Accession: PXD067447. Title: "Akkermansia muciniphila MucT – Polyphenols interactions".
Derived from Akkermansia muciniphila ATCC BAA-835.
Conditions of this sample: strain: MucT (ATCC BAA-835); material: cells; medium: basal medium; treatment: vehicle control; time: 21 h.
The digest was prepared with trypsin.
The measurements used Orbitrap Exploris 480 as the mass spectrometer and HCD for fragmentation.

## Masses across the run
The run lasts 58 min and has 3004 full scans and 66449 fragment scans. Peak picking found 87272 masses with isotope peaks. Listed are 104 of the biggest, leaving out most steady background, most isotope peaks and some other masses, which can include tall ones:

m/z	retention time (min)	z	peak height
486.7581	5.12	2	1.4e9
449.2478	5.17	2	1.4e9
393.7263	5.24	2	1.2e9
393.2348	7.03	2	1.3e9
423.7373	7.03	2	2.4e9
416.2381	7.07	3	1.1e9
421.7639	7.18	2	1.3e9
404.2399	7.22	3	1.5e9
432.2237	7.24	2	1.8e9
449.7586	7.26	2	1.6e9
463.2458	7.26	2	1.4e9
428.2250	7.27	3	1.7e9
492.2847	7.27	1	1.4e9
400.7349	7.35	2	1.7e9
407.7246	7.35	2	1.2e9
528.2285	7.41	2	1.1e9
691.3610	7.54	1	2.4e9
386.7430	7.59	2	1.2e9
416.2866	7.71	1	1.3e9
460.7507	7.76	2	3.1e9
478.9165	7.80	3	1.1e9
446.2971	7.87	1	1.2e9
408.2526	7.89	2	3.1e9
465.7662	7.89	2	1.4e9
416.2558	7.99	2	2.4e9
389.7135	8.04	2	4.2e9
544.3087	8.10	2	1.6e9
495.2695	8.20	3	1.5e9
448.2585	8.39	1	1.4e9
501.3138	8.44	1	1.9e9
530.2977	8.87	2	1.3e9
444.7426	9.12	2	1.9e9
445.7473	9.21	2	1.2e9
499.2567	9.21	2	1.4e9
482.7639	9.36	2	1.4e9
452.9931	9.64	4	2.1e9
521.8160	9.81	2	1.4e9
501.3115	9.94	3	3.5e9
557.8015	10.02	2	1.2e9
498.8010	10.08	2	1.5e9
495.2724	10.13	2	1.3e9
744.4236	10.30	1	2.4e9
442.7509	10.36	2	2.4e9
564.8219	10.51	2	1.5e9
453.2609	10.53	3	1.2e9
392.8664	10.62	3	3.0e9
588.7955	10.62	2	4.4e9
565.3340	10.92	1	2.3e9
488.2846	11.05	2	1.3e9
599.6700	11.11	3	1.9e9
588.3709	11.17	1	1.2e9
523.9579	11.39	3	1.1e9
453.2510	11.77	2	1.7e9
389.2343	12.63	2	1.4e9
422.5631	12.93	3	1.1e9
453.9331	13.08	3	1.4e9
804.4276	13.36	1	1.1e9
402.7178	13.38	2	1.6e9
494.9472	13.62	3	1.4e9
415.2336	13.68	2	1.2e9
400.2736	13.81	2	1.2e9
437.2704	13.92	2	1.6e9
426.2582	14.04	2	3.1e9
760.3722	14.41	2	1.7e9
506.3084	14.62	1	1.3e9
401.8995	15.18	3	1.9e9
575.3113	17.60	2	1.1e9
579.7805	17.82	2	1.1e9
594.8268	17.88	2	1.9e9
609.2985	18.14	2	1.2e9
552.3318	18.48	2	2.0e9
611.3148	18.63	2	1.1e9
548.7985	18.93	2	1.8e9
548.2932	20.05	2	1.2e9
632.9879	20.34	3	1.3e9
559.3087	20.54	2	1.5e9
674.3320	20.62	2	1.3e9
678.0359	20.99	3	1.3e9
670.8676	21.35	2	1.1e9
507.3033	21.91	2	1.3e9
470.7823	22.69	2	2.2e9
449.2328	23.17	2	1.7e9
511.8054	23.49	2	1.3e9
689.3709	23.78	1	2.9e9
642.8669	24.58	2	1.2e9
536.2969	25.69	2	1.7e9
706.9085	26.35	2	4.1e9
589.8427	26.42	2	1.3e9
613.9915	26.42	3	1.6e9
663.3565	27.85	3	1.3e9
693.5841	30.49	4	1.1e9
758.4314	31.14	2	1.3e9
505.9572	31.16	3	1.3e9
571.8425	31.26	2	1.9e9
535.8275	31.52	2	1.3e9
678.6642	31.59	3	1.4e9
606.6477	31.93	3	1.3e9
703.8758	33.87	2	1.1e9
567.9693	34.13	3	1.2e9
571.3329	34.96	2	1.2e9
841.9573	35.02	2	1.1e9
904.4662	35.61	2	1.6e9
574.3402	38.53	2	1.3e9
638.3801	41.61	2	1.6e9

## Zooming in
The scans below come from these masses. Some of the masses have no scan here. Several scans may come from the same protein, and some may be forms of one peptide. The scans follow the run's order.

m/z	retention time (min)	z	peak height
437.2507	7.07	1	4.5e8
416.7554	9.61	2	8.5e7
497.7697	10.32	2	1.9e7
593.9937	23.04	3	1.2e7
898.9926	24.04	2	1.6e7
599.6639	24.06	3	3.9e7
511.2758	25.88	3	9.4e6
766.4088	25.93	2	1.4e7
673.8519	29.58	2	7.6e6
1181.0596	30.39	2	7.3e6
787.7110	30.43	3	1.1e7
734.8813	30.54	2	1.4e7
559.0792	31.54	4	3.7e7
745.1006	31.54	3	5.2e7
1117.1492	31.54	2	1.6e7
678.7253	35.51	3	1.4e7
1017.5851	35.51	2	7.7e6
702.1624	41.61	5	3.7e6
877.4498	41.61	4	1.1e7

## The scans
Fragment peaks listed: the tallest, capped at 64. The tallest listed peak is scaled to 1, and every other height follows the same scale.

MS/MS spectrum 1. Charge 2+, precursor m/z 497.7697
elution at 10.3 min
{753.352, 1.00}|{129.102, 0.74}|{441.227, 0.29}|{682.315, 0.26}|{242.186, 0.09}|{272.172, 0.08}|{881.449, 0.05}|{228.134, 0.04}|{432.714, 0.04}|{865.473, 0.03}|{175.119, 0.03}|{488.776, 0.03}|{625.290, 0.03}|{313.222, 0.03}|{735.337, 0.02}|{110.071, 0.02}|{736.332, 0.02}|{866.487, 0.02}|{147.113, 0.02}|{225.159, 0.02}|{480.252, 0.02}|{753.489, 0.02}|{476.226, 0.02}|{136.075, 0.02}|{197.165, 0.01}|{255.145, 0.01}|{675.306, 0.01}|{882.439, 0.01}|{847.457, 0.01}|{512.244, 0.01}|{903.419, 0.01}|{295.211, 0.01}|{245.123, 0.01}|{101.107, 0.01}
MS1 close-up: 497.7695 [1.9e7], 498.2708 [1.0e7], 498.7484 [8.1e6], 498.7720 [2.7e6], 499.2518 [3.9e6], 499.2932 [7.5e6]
Plausible peptides:
#1 LKAGESFSR	99%
Fragment annotation:
immonium K 101.107
y_1 175.119
b_2-NH3 225.159
b_2 242.186
y_2-NH3 245.123
b_3-H2O 295.211
b_3 313.222
y_8-NH3^2 432.714
y_8^2 441.227
y_5 625.290
y_6 682.315
y_7-H2O 735.337
y_7-NH3 736.332
y_7 753.352
y_8 881.449

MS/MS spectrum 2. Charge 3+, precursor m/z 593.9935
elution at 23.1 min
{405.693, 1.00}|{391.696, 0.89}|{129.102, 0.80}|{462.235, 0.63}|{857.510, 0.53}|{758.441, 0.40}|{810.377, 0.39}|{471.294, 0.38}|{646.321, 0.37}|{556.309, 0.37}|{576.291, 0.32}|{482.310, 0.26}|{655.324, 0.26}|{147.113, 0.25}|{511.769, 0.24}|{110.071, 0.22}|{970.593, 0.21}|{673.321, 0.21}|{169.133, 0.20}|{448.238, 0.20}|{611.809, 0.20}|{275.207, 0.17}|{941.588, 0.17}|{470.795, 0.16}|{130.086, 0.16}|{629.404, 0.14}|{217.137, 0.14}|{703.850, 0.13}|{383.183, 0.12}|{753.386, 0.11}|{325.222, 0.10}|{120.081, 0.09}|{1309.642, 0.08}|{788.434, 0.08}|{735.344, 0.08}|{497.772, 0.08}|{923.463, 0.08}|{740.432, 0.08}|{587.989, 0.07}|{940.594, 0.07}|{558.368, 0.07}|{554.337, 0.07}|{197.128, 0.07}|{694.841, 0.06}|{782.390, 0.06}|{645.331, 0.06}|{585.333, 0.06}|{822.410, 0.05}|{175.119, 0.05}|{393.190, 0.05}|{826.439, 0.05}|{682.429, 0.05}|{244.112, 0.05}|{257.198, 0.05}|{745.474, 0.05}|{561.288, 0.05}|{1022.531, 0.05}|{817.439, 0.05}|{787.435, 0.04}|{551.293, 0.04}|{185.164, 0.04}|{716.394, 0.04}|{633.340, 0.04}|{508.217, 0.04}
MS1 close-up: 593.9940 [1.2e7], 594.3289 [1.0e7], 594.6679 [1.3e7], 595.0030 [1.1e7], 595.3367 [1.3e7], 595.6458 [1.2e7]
Plausible peptides:
#1 SRWGWHLVEASPVKK	75%
#2 SRWGWHIVEASPVKK	20%
The sequence fits with Ile and with Leu.
Fragment annotation, assuming the first:
immonium H 110.071
y_1-H2O 129.102
y_1-NH3 130.086
y_1 147.113
internal-PV-CO 169.133
internal-PV 197.128
y_2-H2O 257.198
y_2 275.207
internal-PVK 325.222
b_6^2 405.693
b_7^2 462.235
b_8^2 511.769
b_9^2 576.291
precursor-H2O^3 587.989
b_10^2 611.809
y_6 629.404
b_11-H2O^2 646.321
b_11^2 655.324
b_5 673.321
b_12-H2O^2 694.841
b_12^2 703.850
y_7-H2O 740.432
b_13^2 753.386
y_7 758.441
b_6 810.377
b_14^2 817.439
y_8 857.510
b_7 923.463
y_9 970.593
b_8 1022.531
b_11 1309.642

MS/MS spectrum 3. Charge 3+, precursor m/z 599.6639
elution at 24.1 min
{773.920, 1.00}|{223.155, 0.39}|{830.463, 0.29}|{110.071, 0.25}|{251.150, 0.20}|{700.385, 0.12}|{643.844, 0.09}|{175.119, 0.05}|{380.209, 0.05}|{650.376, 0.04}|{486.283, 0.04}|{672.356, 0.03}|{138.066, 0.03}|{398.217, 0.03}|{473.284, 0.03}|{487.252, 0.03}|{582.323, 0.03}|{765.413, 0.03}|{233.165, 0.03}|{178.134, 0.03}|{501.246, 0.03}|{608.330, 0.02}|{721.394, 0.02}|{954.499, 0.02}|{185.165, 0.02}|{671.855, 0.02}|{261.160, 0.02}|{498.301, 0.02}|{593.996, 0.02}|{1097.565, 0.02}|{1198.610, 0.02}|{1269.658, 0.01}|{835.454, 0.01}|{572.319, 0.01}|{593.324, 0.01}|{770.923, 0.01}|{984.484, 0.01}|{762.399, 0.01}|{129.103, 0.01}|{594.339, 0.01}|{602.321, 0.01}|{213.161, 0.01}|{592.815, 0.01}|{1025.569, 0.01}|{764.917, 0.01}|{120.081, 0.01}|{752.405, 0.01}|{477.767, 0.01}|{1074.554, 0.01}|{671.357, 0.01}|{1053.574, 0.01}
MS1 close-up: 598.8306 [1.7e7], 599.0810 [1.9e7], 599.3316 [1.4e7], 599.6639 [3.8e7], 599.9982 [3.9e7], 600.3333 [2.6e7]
Plausible peptides:
#1 HIFLATLNREEAQVR	99%
Fragment annotation:
immonium H 110.071
immonium F 120.081
y_1 175.119
a_2 223.155
internal-IF-CO 233.165
b_2 251.150
internal-IF 261.160
b_3-H2O 380.209
b_3 398.217
y_4 473.284
y_5 602.321
y_10^2 608.330
y_11^2 643.844
y_12^2 700.385
b_13^2 762.399
y_13-H2O^2 764.917
y_13-NH3^2 765.413
y_13^2 773.920
y_14^2 830.463
y_8-NH3 984.484
y_9-NH3 1097.565
y_10-NH3 1198.610
y_11-NH3 1269.658

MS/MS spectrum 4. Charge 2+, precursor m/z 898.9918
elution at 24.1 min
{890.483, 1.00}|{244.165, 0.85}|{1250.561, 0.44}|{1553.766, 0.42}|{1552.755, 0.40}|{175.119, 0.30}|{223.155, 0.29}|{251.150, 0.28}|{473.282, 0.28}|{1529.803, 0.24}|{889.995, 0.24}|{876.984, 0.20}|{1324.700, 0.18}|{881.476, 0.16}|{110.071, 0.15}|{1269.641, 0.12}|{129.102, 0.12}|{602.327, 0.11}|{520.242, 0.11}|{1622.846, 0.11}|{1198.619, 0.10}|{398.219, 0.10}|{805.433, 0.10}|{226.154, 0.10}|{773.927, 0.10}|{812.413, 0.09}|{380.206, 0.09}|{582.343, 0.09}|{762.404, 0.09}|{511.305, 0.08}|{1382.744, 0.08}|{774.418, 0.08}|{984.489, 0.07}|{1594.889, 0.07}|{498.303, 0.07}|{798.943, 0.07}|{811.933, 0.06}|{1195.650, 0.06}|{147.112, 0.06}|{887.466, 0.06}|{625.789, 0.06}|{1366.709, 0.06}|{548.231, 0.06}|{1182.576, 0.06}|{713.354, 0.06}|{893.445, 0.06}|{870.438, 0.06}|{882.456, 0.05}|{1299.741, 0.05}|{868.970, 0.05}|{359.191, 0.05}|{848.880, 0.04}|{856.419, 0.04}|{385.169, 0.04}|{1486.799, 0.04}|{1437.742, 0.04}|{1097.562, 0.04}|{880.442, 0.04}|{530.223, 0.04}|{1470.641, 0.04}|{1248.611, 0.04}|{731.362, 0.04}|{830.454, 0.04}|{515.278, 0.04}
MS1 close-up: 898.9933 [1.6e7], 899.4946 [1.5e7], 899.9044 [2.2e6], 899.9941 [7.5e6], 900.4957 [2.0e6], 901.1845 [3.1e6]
The same neutral mass as scan 3, at another charge and at about the same time. Shared peaks include that scan's b_2, b_3, b_13^2, y_1, y_4, y_5, y_13^2 and y_14^2.
Plausible peptides:
#1 HIFLATLNREEAQVR	99%
Fragment annotation:
immonium H 110.071
y_1 175.119
a_2 223.155
b_2 251.150
b_3-H2O 380.206
b_3 398.219
y_4 473.282
b_4 511.305
b_5 582.343
y_5 602.327
y_6-H2O 713.354
y_6 731.362
b_13^2 762.404
y_13^2 773.927
b_14^2 811.933
y_14^2 830.454
y_7-NH3 870.438
y_7 887.466
precursor-H2O^2 889.995
precursor-NH3^2 890.483
y_8-NH3 984.489
y_9-NH3 1097.562
b_10 1195.650
y_10-NH3 1198.619
y_11-NH3 1269.641
b_11 1324.700
y_12-NH3 1382.744
y_13-NH3 1529.803
b_14 1622.846

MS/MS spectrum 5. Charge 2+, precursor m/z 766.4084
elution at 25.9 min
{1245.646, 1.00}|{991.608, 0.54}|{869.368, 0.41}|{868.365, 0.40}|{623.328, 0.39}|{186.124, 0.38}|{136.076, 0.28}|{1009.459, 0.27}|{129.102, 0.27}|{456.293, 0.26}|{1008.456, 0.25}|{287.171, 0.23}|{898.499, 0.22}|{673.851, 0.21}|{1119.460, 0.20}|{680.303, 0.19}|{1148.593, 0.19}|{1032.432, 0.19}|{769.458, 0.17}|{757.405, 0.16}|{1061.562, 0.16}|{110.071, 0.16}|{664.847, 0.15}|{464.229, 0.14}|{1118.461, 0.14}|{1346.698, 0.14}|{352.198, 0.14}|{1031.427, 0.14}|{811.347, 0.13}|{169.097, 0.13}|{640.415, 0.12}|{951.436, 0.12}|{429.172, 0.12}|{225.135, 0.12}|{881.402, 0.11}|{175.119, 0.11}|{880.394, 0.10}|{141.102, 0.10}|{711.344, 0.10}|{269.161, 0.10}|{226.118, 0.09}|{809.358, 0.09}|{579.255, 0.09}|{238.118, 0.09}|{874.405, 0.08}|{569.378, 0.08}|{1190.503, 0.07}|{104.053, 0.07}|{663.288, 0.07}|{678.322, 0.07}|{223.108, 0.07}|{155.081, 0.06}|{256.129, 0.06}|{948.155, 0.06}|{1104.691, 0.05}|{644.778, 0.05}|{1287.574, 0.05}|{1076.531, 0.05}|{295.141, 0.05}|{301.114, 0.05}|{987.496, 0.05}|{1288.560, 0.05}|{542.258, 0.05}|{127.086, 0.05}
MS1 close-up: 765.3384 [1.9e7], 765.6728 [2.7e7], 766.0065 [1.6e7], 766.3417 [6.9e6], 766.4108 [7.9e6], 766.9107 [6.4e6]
Plausible peptides:
#1 GKTPSYEEALPALR	99%
Fragment annotation:
immonium Y 136.076
b_2-NH3 169.097
y_1 175.119
b_2 186.124
b_3-H2O 269.161
b_3 287.171
y_4 456.293
y_5 569.378
y_11^2 623.328
y_6 640.415
y_12-H2O^2 664.847
y_12^2 673.851
precursor-H2O^2 757.405
y_7 769.458
y_8 898.499
y_9 1061.562
b_10 1076.531
y_10 1148.593
y_11 1245.646
y_12 1346.698
Likely also present: TLHPDNMAAGPASYGMTDTMGR, 3+, precursor 765.34. Ions: b_3 352.198, y_4 464.229, y_5 579.255, b_6 678.322, y_6 680.303, b_7 809.358, y_7 811.347, y_8 868.365, b_8 880.394, b_9 951.436, b_10 1008.456, y_9 1031.427, y_10 1118.461

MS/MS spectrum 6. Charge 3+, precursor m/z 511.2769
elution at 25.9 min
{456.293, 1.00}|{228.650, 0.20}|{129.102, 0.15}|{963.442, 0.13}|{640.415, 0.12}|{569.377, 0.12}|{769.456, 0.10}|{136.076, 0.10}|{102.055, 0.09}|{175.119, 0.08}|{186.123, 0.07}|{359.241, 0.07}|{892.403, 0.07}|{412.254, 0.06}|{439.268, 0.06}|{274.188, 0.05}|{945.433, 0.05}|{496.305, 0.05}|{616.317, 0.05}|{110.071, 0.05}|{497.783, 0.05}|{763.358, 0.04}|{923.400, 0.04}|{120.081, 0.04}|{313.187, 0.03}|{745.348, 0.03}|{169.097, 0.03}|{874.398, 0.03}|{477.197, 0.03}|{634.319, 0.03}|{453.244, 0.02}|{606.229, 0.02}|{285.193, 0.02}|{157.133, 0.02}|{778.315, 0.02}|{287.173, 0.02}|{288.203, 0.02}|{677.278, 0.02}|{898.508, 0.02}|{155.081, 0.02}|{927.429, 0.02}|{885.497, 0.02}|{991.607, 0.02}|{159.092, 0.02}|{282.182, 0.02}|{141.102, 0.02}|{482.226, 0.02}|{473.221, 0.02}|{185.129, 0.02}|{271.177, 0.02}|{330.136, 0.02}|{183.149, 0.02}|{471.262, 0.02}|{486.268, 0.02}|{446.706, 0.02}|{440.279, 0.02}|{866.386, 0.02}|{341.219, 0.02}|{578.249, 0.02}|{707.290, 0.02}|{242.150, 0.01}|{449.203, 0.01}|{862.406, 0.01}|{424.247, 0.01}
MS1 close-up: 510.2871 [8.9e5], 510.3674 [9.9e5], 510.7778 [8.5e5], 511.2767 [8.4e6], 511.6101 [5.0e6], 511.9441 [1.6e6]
Same neutral mass as scan 5, in a different charge state and at about the same time. Shared peaks include scan 5's b_2, b_3, y_1, y_4, y_5, y_6, y_7 and y_8.
Plausible peptides:
#1 GKTPSYEEALPALR	99%
Fragment annotation:
immonium E 102.055
immonium Y 136.076
internal-AL-CO 157.133
b_2-NH3 169.097
y_1 175.119
internal-AL 185.129
b_2 186.123
y_4^2 228.650
y_2-NH3 271.177
internal-ALP 282.182
y_5^2 285.193
b_3 287.173
y_2 288.203
y_3 359.241
y_4-NH3 439.268
b_8^2 446.706
internal-TPSY 449.203
b_5-H2O 453.244
y_4 456.293
b_9-H2O^2 473.221
internal-PSYE 477.197
b_9^2 482.226
y_5 569.377
b_6 634.319
y_6 640.415
internal-PSYEEA 677.278
b_7-H2O 745.348
b_7 763.358
y_7 769.456
b_8-H2O 874.398
b_8 892.403
y_8 898.508
b_9-H2O 945.433
b_9 963.442

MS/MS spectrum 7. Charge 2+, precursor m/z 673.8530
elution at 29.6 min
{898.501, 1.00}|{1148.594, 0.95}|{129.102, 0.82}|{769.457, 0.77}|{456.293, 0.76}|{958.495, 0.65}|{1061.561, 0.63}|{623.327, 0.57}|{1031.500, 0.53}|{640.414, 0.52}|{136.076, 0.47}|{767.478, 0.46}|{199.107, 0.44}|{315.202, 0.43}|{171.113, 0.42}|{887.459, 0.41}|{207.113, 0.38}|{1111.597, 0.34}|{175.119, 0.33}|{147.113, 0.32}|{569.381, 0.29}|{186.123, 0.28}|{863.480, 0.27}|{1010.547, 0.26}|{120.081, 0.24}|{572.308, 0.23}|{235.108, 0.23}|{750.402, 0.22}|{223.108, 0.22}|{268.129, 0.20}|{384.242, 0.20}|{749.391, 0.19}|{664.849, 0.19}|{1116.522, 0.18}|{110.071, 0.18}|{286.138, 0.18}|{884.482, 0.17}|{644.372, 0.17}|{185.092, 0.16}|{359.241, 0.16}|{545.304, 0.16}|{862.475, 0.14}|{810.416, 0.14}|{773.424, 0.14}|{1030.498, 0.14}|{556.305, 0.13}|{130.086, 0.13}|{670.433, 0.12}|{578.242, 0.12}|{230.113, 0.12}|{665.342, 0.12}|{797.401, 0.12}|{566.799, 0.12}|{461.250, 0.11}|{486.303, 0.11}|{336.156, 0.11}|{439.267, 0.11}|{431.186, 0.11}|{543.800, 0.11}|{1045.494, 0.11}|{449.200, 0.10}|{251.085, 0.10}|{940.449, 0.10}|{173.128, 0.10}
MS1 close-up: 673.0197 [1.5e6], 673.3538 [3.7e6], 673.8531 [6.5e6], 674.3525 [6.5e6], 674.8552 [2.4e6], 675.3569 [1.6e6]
Compared with scan 5, the neutral mass is about 185.11 Da lighter. Recurring here: that scan's y_4, y_5, y_6, y_7, y_8, y_9, y_10 and y_11^2.
Plausible peptides:
#1 TPSYEEALPALR	99%
Fragment annotation:
immonium Y 136.076
a_2 171.113
y_1 175.119
internal-PS 185.092
b_2 199.107
b_3-H2O 268.129
b_3 286.138
y_3 359.241
y_4-NH3 439.267
b_4 449.200
y_4 456.293
y_5 569.381
b_5 578.242
y_11^2 623.327
y_6 640.414
precursor-H2O^2 664.849
precursor-NH3^2 665.342
y_7 769.457
y_8 898.501
y_9 1061.561
y_10 1148.594

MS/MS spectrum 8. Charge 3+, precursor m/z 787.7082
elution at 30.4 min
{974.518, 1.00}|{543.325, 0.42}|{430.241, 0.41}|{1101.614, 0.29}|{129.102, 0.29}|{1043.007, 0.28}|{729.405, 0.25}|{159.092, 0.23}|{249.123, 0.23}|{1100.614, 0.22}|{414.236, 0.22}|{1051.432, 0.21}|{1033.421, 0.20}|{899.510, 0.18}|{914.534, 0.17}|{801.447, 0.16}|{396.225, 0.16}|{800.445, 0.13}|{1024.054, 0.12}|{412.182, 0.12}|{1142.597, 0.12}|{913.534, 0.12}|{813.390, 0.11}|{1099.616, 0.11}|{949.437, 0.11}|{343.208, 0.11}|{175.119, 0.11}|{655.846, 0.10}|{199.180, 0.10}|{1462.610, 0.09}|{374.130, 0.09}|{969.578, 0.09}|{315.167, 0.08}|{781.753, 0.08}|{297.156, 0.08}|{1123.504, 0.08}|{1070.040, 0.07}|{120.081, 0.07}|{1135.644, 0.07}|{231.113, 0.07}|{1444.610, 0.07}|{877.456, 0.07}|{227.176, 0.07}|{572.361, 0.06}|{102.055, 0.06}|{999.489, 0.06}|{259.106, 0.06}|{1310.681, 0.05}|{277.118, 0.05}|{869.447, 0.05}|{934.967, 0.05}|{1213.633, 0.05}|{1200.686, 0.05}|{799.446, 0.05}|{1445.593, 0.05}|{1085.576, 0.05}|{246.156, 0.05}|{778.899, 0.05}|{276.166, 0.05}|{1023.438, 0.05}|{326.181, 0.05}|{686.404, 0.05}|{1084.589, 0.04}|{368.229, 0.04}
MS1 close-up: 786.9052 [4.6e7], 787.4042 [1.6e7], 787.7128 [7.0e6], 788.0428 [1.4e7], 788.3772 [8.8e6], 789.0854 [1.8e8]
Plausible peptides:
#1 EFSEDERSAPAGGELGWISPAR	99%
Fragment annotation:
a_1 102.055
immonium F 120.081
immonium W 159.092
y_1 175.119
y_2 246.156
a_2 249.123
b_2-H2O 259.106
b_2 277.118
internal-APAG 297.156
y_3-NH3 326.181
y_3 343.208
internal-PAGGE 412.182
y_4 430.241
y_5 543.325
y_13^2 655.846
y_6 729.405
y_17^2 877.456
y_8 899.510
y_18^2 934.967
y_19^2 999.489
a_9 1023.438
b_9-H2O 1033.421
y_20^2 1043.007
b_9 1051.432
y_10 1085.576
y_11 1142.597
y_12 1213.633
y_13 1310.681
b_14-H2O 1444.610
b_14-NH3 1445.593
b_14 1462.610

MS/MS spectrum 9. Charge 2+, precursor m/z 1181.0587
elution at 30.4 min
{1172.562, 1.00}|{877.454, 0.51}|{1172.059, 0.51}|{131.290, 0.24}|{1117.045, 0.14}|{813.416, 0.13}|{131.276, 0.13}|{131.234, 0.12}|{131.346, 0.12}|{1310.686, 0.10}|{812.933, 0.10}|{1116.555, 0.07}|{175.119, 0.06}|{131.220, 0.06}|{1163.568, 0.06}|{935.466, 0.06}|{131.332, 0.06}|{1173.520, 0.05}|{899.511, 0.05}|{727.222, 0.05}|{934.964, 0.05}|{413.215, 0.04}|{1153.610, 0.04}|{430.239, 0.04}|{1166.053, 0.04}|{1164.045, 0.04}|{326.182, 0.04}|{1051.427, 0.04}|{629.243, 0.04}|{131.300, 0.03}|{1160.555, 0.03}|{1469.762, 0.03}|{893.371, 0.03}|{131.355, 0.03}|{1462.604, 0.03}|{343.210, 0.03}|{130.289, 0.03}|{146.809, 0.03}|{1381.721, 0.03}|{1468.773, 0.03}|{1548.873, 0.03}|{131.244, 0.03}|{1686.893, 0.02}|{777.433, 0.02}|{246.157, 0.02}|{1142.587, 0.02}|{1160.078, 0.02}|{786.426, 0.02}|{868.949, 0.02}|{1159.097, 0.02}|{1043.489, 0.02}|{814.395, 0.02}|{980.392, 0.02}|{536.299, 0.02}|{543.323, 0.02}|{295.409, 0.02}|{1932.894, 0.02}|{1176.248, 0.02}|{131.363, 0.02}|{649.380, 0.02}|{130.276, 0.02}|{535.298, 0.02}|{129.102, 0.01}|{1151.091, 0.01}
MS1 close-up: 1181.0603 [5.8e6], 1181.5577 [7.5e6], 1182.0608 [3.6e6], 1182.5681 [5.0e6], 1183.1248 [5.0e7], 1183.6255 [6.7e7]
The same neutral mass as scan 8, in a different charge state and at about the same time. Recurring here: scan 8's y_3, y_4, y_5, y_8, y_11, y_13, y_17^2 and y_18^2.
Plausible peptides:
#1 EFSEDERSAPAGGELGWISPAR	99%
Fragment annotation:
y_1 175.119
y_2 246.157
y_3-NH3 326.182
y_3 343.210
y_4-NH3 413.215
y_4 430.239
y_5 543.323
y_7 786.426
y_16^2 812.933
y_17-NH3^2 868.949
y_17^2 877.454
b_7 893.371
y_8 899.511
y_18^2 934.964
y_18^2 isotope 935.466
b_8 980.392
b_9 1051.427
y_21^2 1116.555
y_11 1142.587
precursor-H2O^2 1172.059
precursor-NH3^2 1172.562
y_13 1310.686
y_14 1381.721
b_14 1462.604
y_15 1468.773

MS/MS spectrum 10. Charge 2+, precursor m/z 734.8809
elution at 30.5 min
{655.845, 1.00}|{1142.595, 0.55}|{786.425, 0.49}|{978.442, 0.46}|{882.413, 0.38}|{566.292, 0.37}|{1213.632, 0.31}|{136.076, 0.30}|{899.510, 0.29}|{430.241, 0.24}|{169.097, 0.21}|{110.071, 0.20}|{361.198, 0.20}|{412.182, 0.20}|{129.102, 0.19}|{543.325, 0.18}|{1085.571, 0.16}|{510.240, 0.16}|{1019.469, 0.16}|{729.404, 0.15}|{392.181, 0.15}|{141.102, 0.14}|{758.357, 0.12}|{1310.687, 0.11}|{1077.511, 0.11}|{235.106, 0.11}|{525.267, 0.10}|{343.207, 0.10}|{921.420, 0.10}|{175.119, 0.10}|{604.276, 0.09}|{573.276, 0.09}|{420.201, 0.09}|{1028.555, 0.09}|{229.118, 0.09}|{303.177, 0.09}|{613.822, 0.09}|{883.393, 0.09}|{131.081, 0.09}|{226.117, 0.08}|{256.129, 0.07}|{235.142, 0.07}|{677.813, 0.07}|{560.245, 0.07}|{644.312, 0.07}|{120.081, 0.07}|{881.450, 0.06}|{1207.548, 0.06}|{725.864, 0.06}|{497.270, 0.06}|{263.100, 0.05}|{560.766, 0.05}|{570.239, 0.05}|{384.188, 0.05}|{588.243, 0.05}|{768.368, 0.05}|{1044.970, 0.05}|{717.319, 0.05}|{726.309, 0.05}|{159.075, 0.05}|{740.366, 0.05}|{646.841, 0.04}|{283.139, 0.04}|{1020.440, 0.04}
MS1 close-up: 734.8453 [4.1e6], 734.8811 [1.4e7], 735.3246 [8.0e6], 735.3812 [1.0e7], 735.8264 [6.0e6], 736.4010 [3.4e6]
Relative to scan 8, this peptide measures about 892.36 Da lighter. Shared peaks include scan 8's y_5, y_6, y_8, y_10, y_11, y_12, y_13 and y_13^2. Moved by the same mass: that scan's b_9 to 159.075 (b_2 here).
Plausible peptides:
#1 SAPAGGELGWISPAR	99%
Fragment annotation:
a_2 131.081
internal-AP-CO 141.102
b_2 159.075
internal-AP 169.097
y_1 175.119
internal-PAG 226.117
b_3 256.129
internal-PAGG 283.139
y_3 343.207
b_5 384.188
internal-PAGGE 412.182
y_4 430.241
internal-PAGGEL 525.267
y_5 543.325
y_13-H2O^2 646.841
y_13^2 655.845
y_6 729.404
y_7 786.425
y_8 899.510
y_9 1028.555
y_10 1085.571
y_11 1142.595
y_12 1213.632
y_13 1310.687
Likely also present: IDYVGYNAPDWR, 2+, precursor 734.85. Ions: b_2 229.118, y_2 361.198, b_3 392.181, y_4 573.276, y_5 644.312, y_6 758.357, y_7 921.420, y_8 978.442, y_9 1077.511

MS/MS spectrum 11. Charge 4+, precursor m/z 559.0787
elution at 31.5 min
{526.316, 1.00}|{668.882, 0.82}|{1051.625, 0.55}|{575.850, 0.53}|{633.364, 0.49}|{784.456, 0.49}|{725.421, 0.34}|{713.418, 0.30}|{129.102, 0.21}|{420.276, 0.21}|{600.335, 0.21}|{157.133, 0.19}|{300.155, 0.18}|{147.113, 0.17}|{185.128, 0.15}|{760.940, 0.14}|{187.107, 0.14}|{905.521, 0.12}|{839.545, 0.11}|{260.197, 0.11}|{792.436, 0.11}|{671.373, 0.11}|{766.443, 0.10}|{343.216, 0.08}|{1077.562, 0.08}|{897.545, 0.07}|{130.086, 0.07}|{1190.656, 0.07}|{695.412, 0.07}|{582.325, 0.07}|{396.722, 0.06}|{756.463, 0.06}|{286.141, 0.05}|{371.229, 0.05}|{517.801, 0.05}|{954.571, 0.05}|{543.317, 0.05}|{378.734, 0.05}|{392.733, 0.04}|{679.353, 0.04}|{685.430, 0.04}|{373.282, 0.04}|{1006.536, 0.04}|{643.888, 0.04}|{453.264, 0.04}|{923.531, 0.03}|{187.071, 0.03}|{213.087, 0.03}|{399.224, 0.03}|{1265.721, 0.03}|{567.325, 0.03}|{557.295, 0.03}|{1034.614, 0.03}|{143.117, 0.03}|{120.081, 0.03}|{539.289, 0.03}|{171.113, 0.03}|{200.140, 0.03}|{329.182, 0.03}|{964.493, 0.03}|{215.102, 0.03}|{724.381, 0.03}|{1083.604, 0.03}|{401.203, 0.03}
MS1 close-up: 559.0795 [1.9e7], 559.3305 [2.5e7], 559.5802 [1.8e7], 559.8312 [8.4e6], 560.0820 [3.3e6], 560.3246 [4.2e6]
Plausible peptides:
#1 AKETLGLALADVPDNRPVLLK	99%
Fragment annotation:
y_1-H2O 129.102
y_1-NH3 130.086
internal-LG-CO 143.117
y_1 147.113
internal-LA-CO 157.133
internal-LG 171.113
internal-LA 185.128
internal-AD 187.071
internal-DV-CO 187.107
b_2 200.140
internal-PD 213.087
internal-DV 215.102
y_2 260.197
internal-ADV 286.141
internal-LAD 300.155
b_3 329.182
y_3 373.282
b_8^2 392.733
internal-LADV 399.224
internal-ETLG 401.203
y_7^2 420.276
y_9-NH3^2 517.801
y_9^2 526.316
b_5 543.317
y_10^2 575.850
b_6-H2O 582.325
b_6 600.335
y_11^2 633.364
y_12^2 668.882
internal-PDNRPV 679.353
b_7-H2O 695.412
b_7 713.418
y_13^2 725.421
a_8 756.463
y_14^2 760.940
b_8-H2O 766.443
b_8 784.456
y_7 839.545
b_9 897.545
y_8 954.571
y_9 1051.625
b_11 1083.604
y_11 1265.721

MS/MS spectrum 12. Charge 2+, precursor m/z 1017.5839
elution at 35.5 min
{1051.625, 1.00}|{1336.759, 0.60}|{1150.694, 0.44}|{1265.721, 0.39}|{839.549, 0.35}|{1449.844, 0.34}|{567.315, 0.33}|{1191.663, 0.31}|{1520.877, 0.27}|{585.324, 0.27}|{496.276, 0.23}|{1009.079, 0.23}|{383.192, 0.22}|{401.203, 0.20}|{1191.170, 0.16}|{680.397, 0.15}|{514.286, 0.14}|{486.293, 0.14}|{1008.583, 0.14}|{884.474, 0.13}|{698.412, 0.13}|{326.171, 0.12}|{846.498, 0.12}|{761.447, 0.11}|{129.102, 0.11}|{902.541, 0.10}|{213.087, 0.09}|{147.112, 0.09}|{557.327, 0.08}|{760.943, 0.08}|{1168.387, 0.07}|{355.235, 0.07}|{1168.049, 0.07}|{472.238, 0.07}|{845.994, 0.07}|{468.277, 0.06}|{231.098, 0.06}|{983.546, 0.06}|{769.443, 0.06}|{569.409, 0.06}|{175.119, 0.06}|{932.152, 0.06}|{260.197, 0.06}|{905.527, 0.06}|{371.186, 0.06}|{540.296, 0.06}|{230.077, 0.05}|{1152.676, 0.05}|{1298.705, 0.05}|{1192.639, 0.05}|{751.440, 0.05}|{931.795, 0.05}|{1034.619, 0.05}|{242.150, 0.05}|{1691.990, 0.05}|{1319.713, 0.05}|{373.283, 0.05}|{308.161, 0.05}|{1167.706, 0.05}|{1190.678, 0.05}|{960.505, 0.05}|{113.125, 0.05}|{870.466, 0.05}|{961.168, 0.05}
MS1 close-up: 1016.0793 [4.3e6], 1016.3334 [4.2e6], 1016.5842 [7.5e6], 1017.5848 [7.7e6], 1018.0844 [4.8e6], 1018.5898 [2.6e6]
Relative to scan 11, the neutral mass is about 199.13 Da lighter. Shared peaks include scan 11's y_1, y_2, y_3, y_7, y_9, y_11 and y_14^2. Moved by the same mass: that scan's b_6 to 401.203 (b_4 here), b_7 to 514.286 (b_5 here), b_8 to 585.324 (b_6 here), b_9 to 698.412 (b_7 here), b_11 to 884.474 (b_9 here).
Plausible peptides:
#1 ETLGLALADVPDNRPVLLK	99%
Fragment annotation:
y_1-H2O 129.102
y_1 147.112
b_2-H2O 213.087
internal-DN 230.077
b_2 231.098
internal-GLA 242.150
y_2 260.197
b_3-H2O 326.171
internal-LGLA 355.235
y_3 373.283
b_4-H2O 383.192
b_4 401.203
a_5 486.293
b_5-H2O 496.276
b_5 514.286
a_6 557.327
b_6-H2O 567.315
y_5 569.409
b_6 585.324
b_7-H2O 680.397
b_7 698.412
b_8-H2O 751.440
y_14^2 760.943
y_14^2 isotope 761.447
b_8 769.443
y_7 839.549
y_16^2 845.994
y_16^2 isotope 846.498
b_9 884.474
y_17^2 902.541
b_10 983.546
precursor-H2O^2 1008.583
precursor-NH3^2 1009.079
y_9 1051.625
y_10 1150.694
y_11 1265.721
y_12 1336.759
y_13 1449.844
y_14 1520.877

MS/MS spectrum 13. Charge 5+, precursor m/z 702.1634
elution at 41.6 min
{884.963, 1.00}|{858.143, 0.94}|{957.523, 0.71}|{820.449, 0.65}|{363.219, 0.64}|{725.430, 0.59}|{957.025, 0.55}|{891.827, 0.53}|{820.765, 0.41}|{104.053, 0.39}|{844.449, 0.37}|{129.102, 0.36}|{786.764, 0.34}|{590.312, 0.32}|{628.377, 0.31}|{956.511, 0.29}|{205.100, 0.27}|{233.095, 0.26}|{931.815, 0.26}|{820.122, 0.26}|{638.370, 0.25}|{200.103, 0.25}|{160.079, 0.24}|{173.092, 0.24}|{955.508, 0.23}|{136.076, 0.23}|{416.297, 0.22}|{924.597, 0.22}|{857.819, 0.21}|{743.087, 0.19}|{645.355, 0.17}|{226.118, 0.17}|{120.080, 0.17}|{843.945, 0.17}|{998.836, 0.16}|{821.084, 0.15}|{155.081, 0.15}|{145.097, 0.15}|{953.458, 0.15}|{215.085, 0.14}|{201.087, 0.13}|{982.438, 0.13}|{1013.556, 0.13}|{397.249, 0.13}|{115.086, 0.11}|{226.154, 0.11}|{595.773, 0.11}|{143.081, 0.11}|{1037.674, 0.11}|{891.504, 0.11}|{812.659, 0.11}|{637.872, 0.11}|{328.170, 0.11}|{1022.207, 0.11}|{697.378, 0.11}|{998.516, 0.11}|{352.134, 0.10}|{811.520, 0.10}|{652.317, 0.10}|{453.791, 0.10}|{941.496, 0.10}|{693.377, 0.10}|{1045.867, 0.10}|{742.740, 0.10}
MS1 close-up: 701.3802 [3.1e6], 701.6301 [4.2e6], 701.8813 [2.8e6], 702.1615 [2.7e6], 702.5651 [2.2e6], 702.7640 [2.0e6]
Plausible peptides:
#1 ATAQAAEASDEDLKTYYNLIRDQLTPPDLRK	90%
Fragment annotation:
y_1-H2O 129.102
immonium Y 136.076
a_2 145.097
b_2-H2O 155.081
b_2 173.092
b_3-H2O 226.118
y_6^2 363.219
y_3 416.297
y_5 628.377
y_6 725.430
y_23^3 931.815
y_24^3 955.508
y_25^3 998.516
y_27^3 1045.867

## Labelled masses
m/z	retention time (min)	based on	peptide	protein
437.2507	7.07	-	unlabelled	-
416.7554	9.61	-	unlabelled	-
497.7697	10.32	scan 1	LKAGESFSR	PpiC-type peptidyl-prolyl cis-trans isomerase (B2ULW7)
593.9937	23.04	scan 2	SRWGWHLVEASPVKK (I or L uncertain)	PpiC-type peptidyl-prolyl cis-trans isomerase (B2ULW7)
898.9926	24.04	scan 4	HIFLATLNREEAQVR	PpiC-type peptidyl-prolyl cis-trans isomerase (B2ULW7)
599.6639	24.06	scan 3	HIFLATLNREEAQVR	PpiC-type peptidyl-prolyl cis-trans isomerase (B2ULW7)
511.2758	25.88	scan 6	GKTPSYEEALPALR	PpiC-type peptidyl-prolyl cis-trans isomerase (B2ULW7)
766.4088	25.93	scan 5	GKTPSYEEALPALR	PpiC-type peptidyl-prolyl cis-trans isomerase (B2ULW7)
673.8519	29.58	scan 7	TPSYEEALPALR	PpiC-type peptidyl-prolyl cis-trans isomerase (B2ULW7)
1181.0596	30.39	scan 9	EFSEDERSAPAGGELGWISPAR	PpiC-type peptidyl-prolyl cis-trans isomerase (B2ULW7)
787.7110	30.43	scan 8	EFSEDERSAPAGGELGWISPAR	PpiC-type peptidyl-prolyl cis-trans isomerase (B2ULW7)
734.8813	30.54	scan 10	SAPAGGELGWISPAR	PpiC-type peptidyl-prolyl cis-trans isomerase (B2ULW7)
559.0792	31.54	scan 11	AKETLGLALADVPDNRPVLLK	PpiC-type peptidyl-prolyl cis-trans isomerase (B2ULW7)
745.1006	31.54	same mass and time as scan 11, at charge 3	AKETLGLALADVPDNRPVLLK	PpiC-type peptidyl-prolyl cis-trans isomerase (B2ULW7)
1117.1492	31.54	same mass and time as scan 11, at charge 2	AKETLGLALADVPDNRPVLLK	PpiC-type peptidyl-prolyl cis-trans isomerase (B2ULW7)
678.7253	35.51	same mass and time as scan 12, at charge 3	ETLGLALADVPDNRPVLLK	PpiC-type peptidyl-prolyl cis-trans isomerase (B2ULW7)
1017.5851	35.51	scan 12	ETLGLALADVPDNRPVLLK	PpiC-type peptidyl-prolyl cis-trans isomerase (B2ULW7)
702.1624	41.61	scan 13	ATAQAAEASDEDLKTYYNLIRDQLTPPDLRK	PpiC-type peptidyl-prolyl cis-trans isomerase (B2ULW7)
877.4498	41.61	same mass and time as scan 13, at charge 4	ATAQAAEASDEDLKTYYNLIRDQLTPPDLRK	PpiC-type peptidyl-prolyl cis-trans isomerase (B2ULW7)

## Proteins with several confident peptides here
- Scans 1, 2, 3, 4, 5, 6, 7, 8, 9, 10, 11, 12 and 13: 10 peptides of PpiC-type peptidyl-prolyl cis-trans isomerase (Amuc_0167, B2ULW7). These scans cover residues 182-212, 215-229, 239-247 and 251-322 of its 357 residues.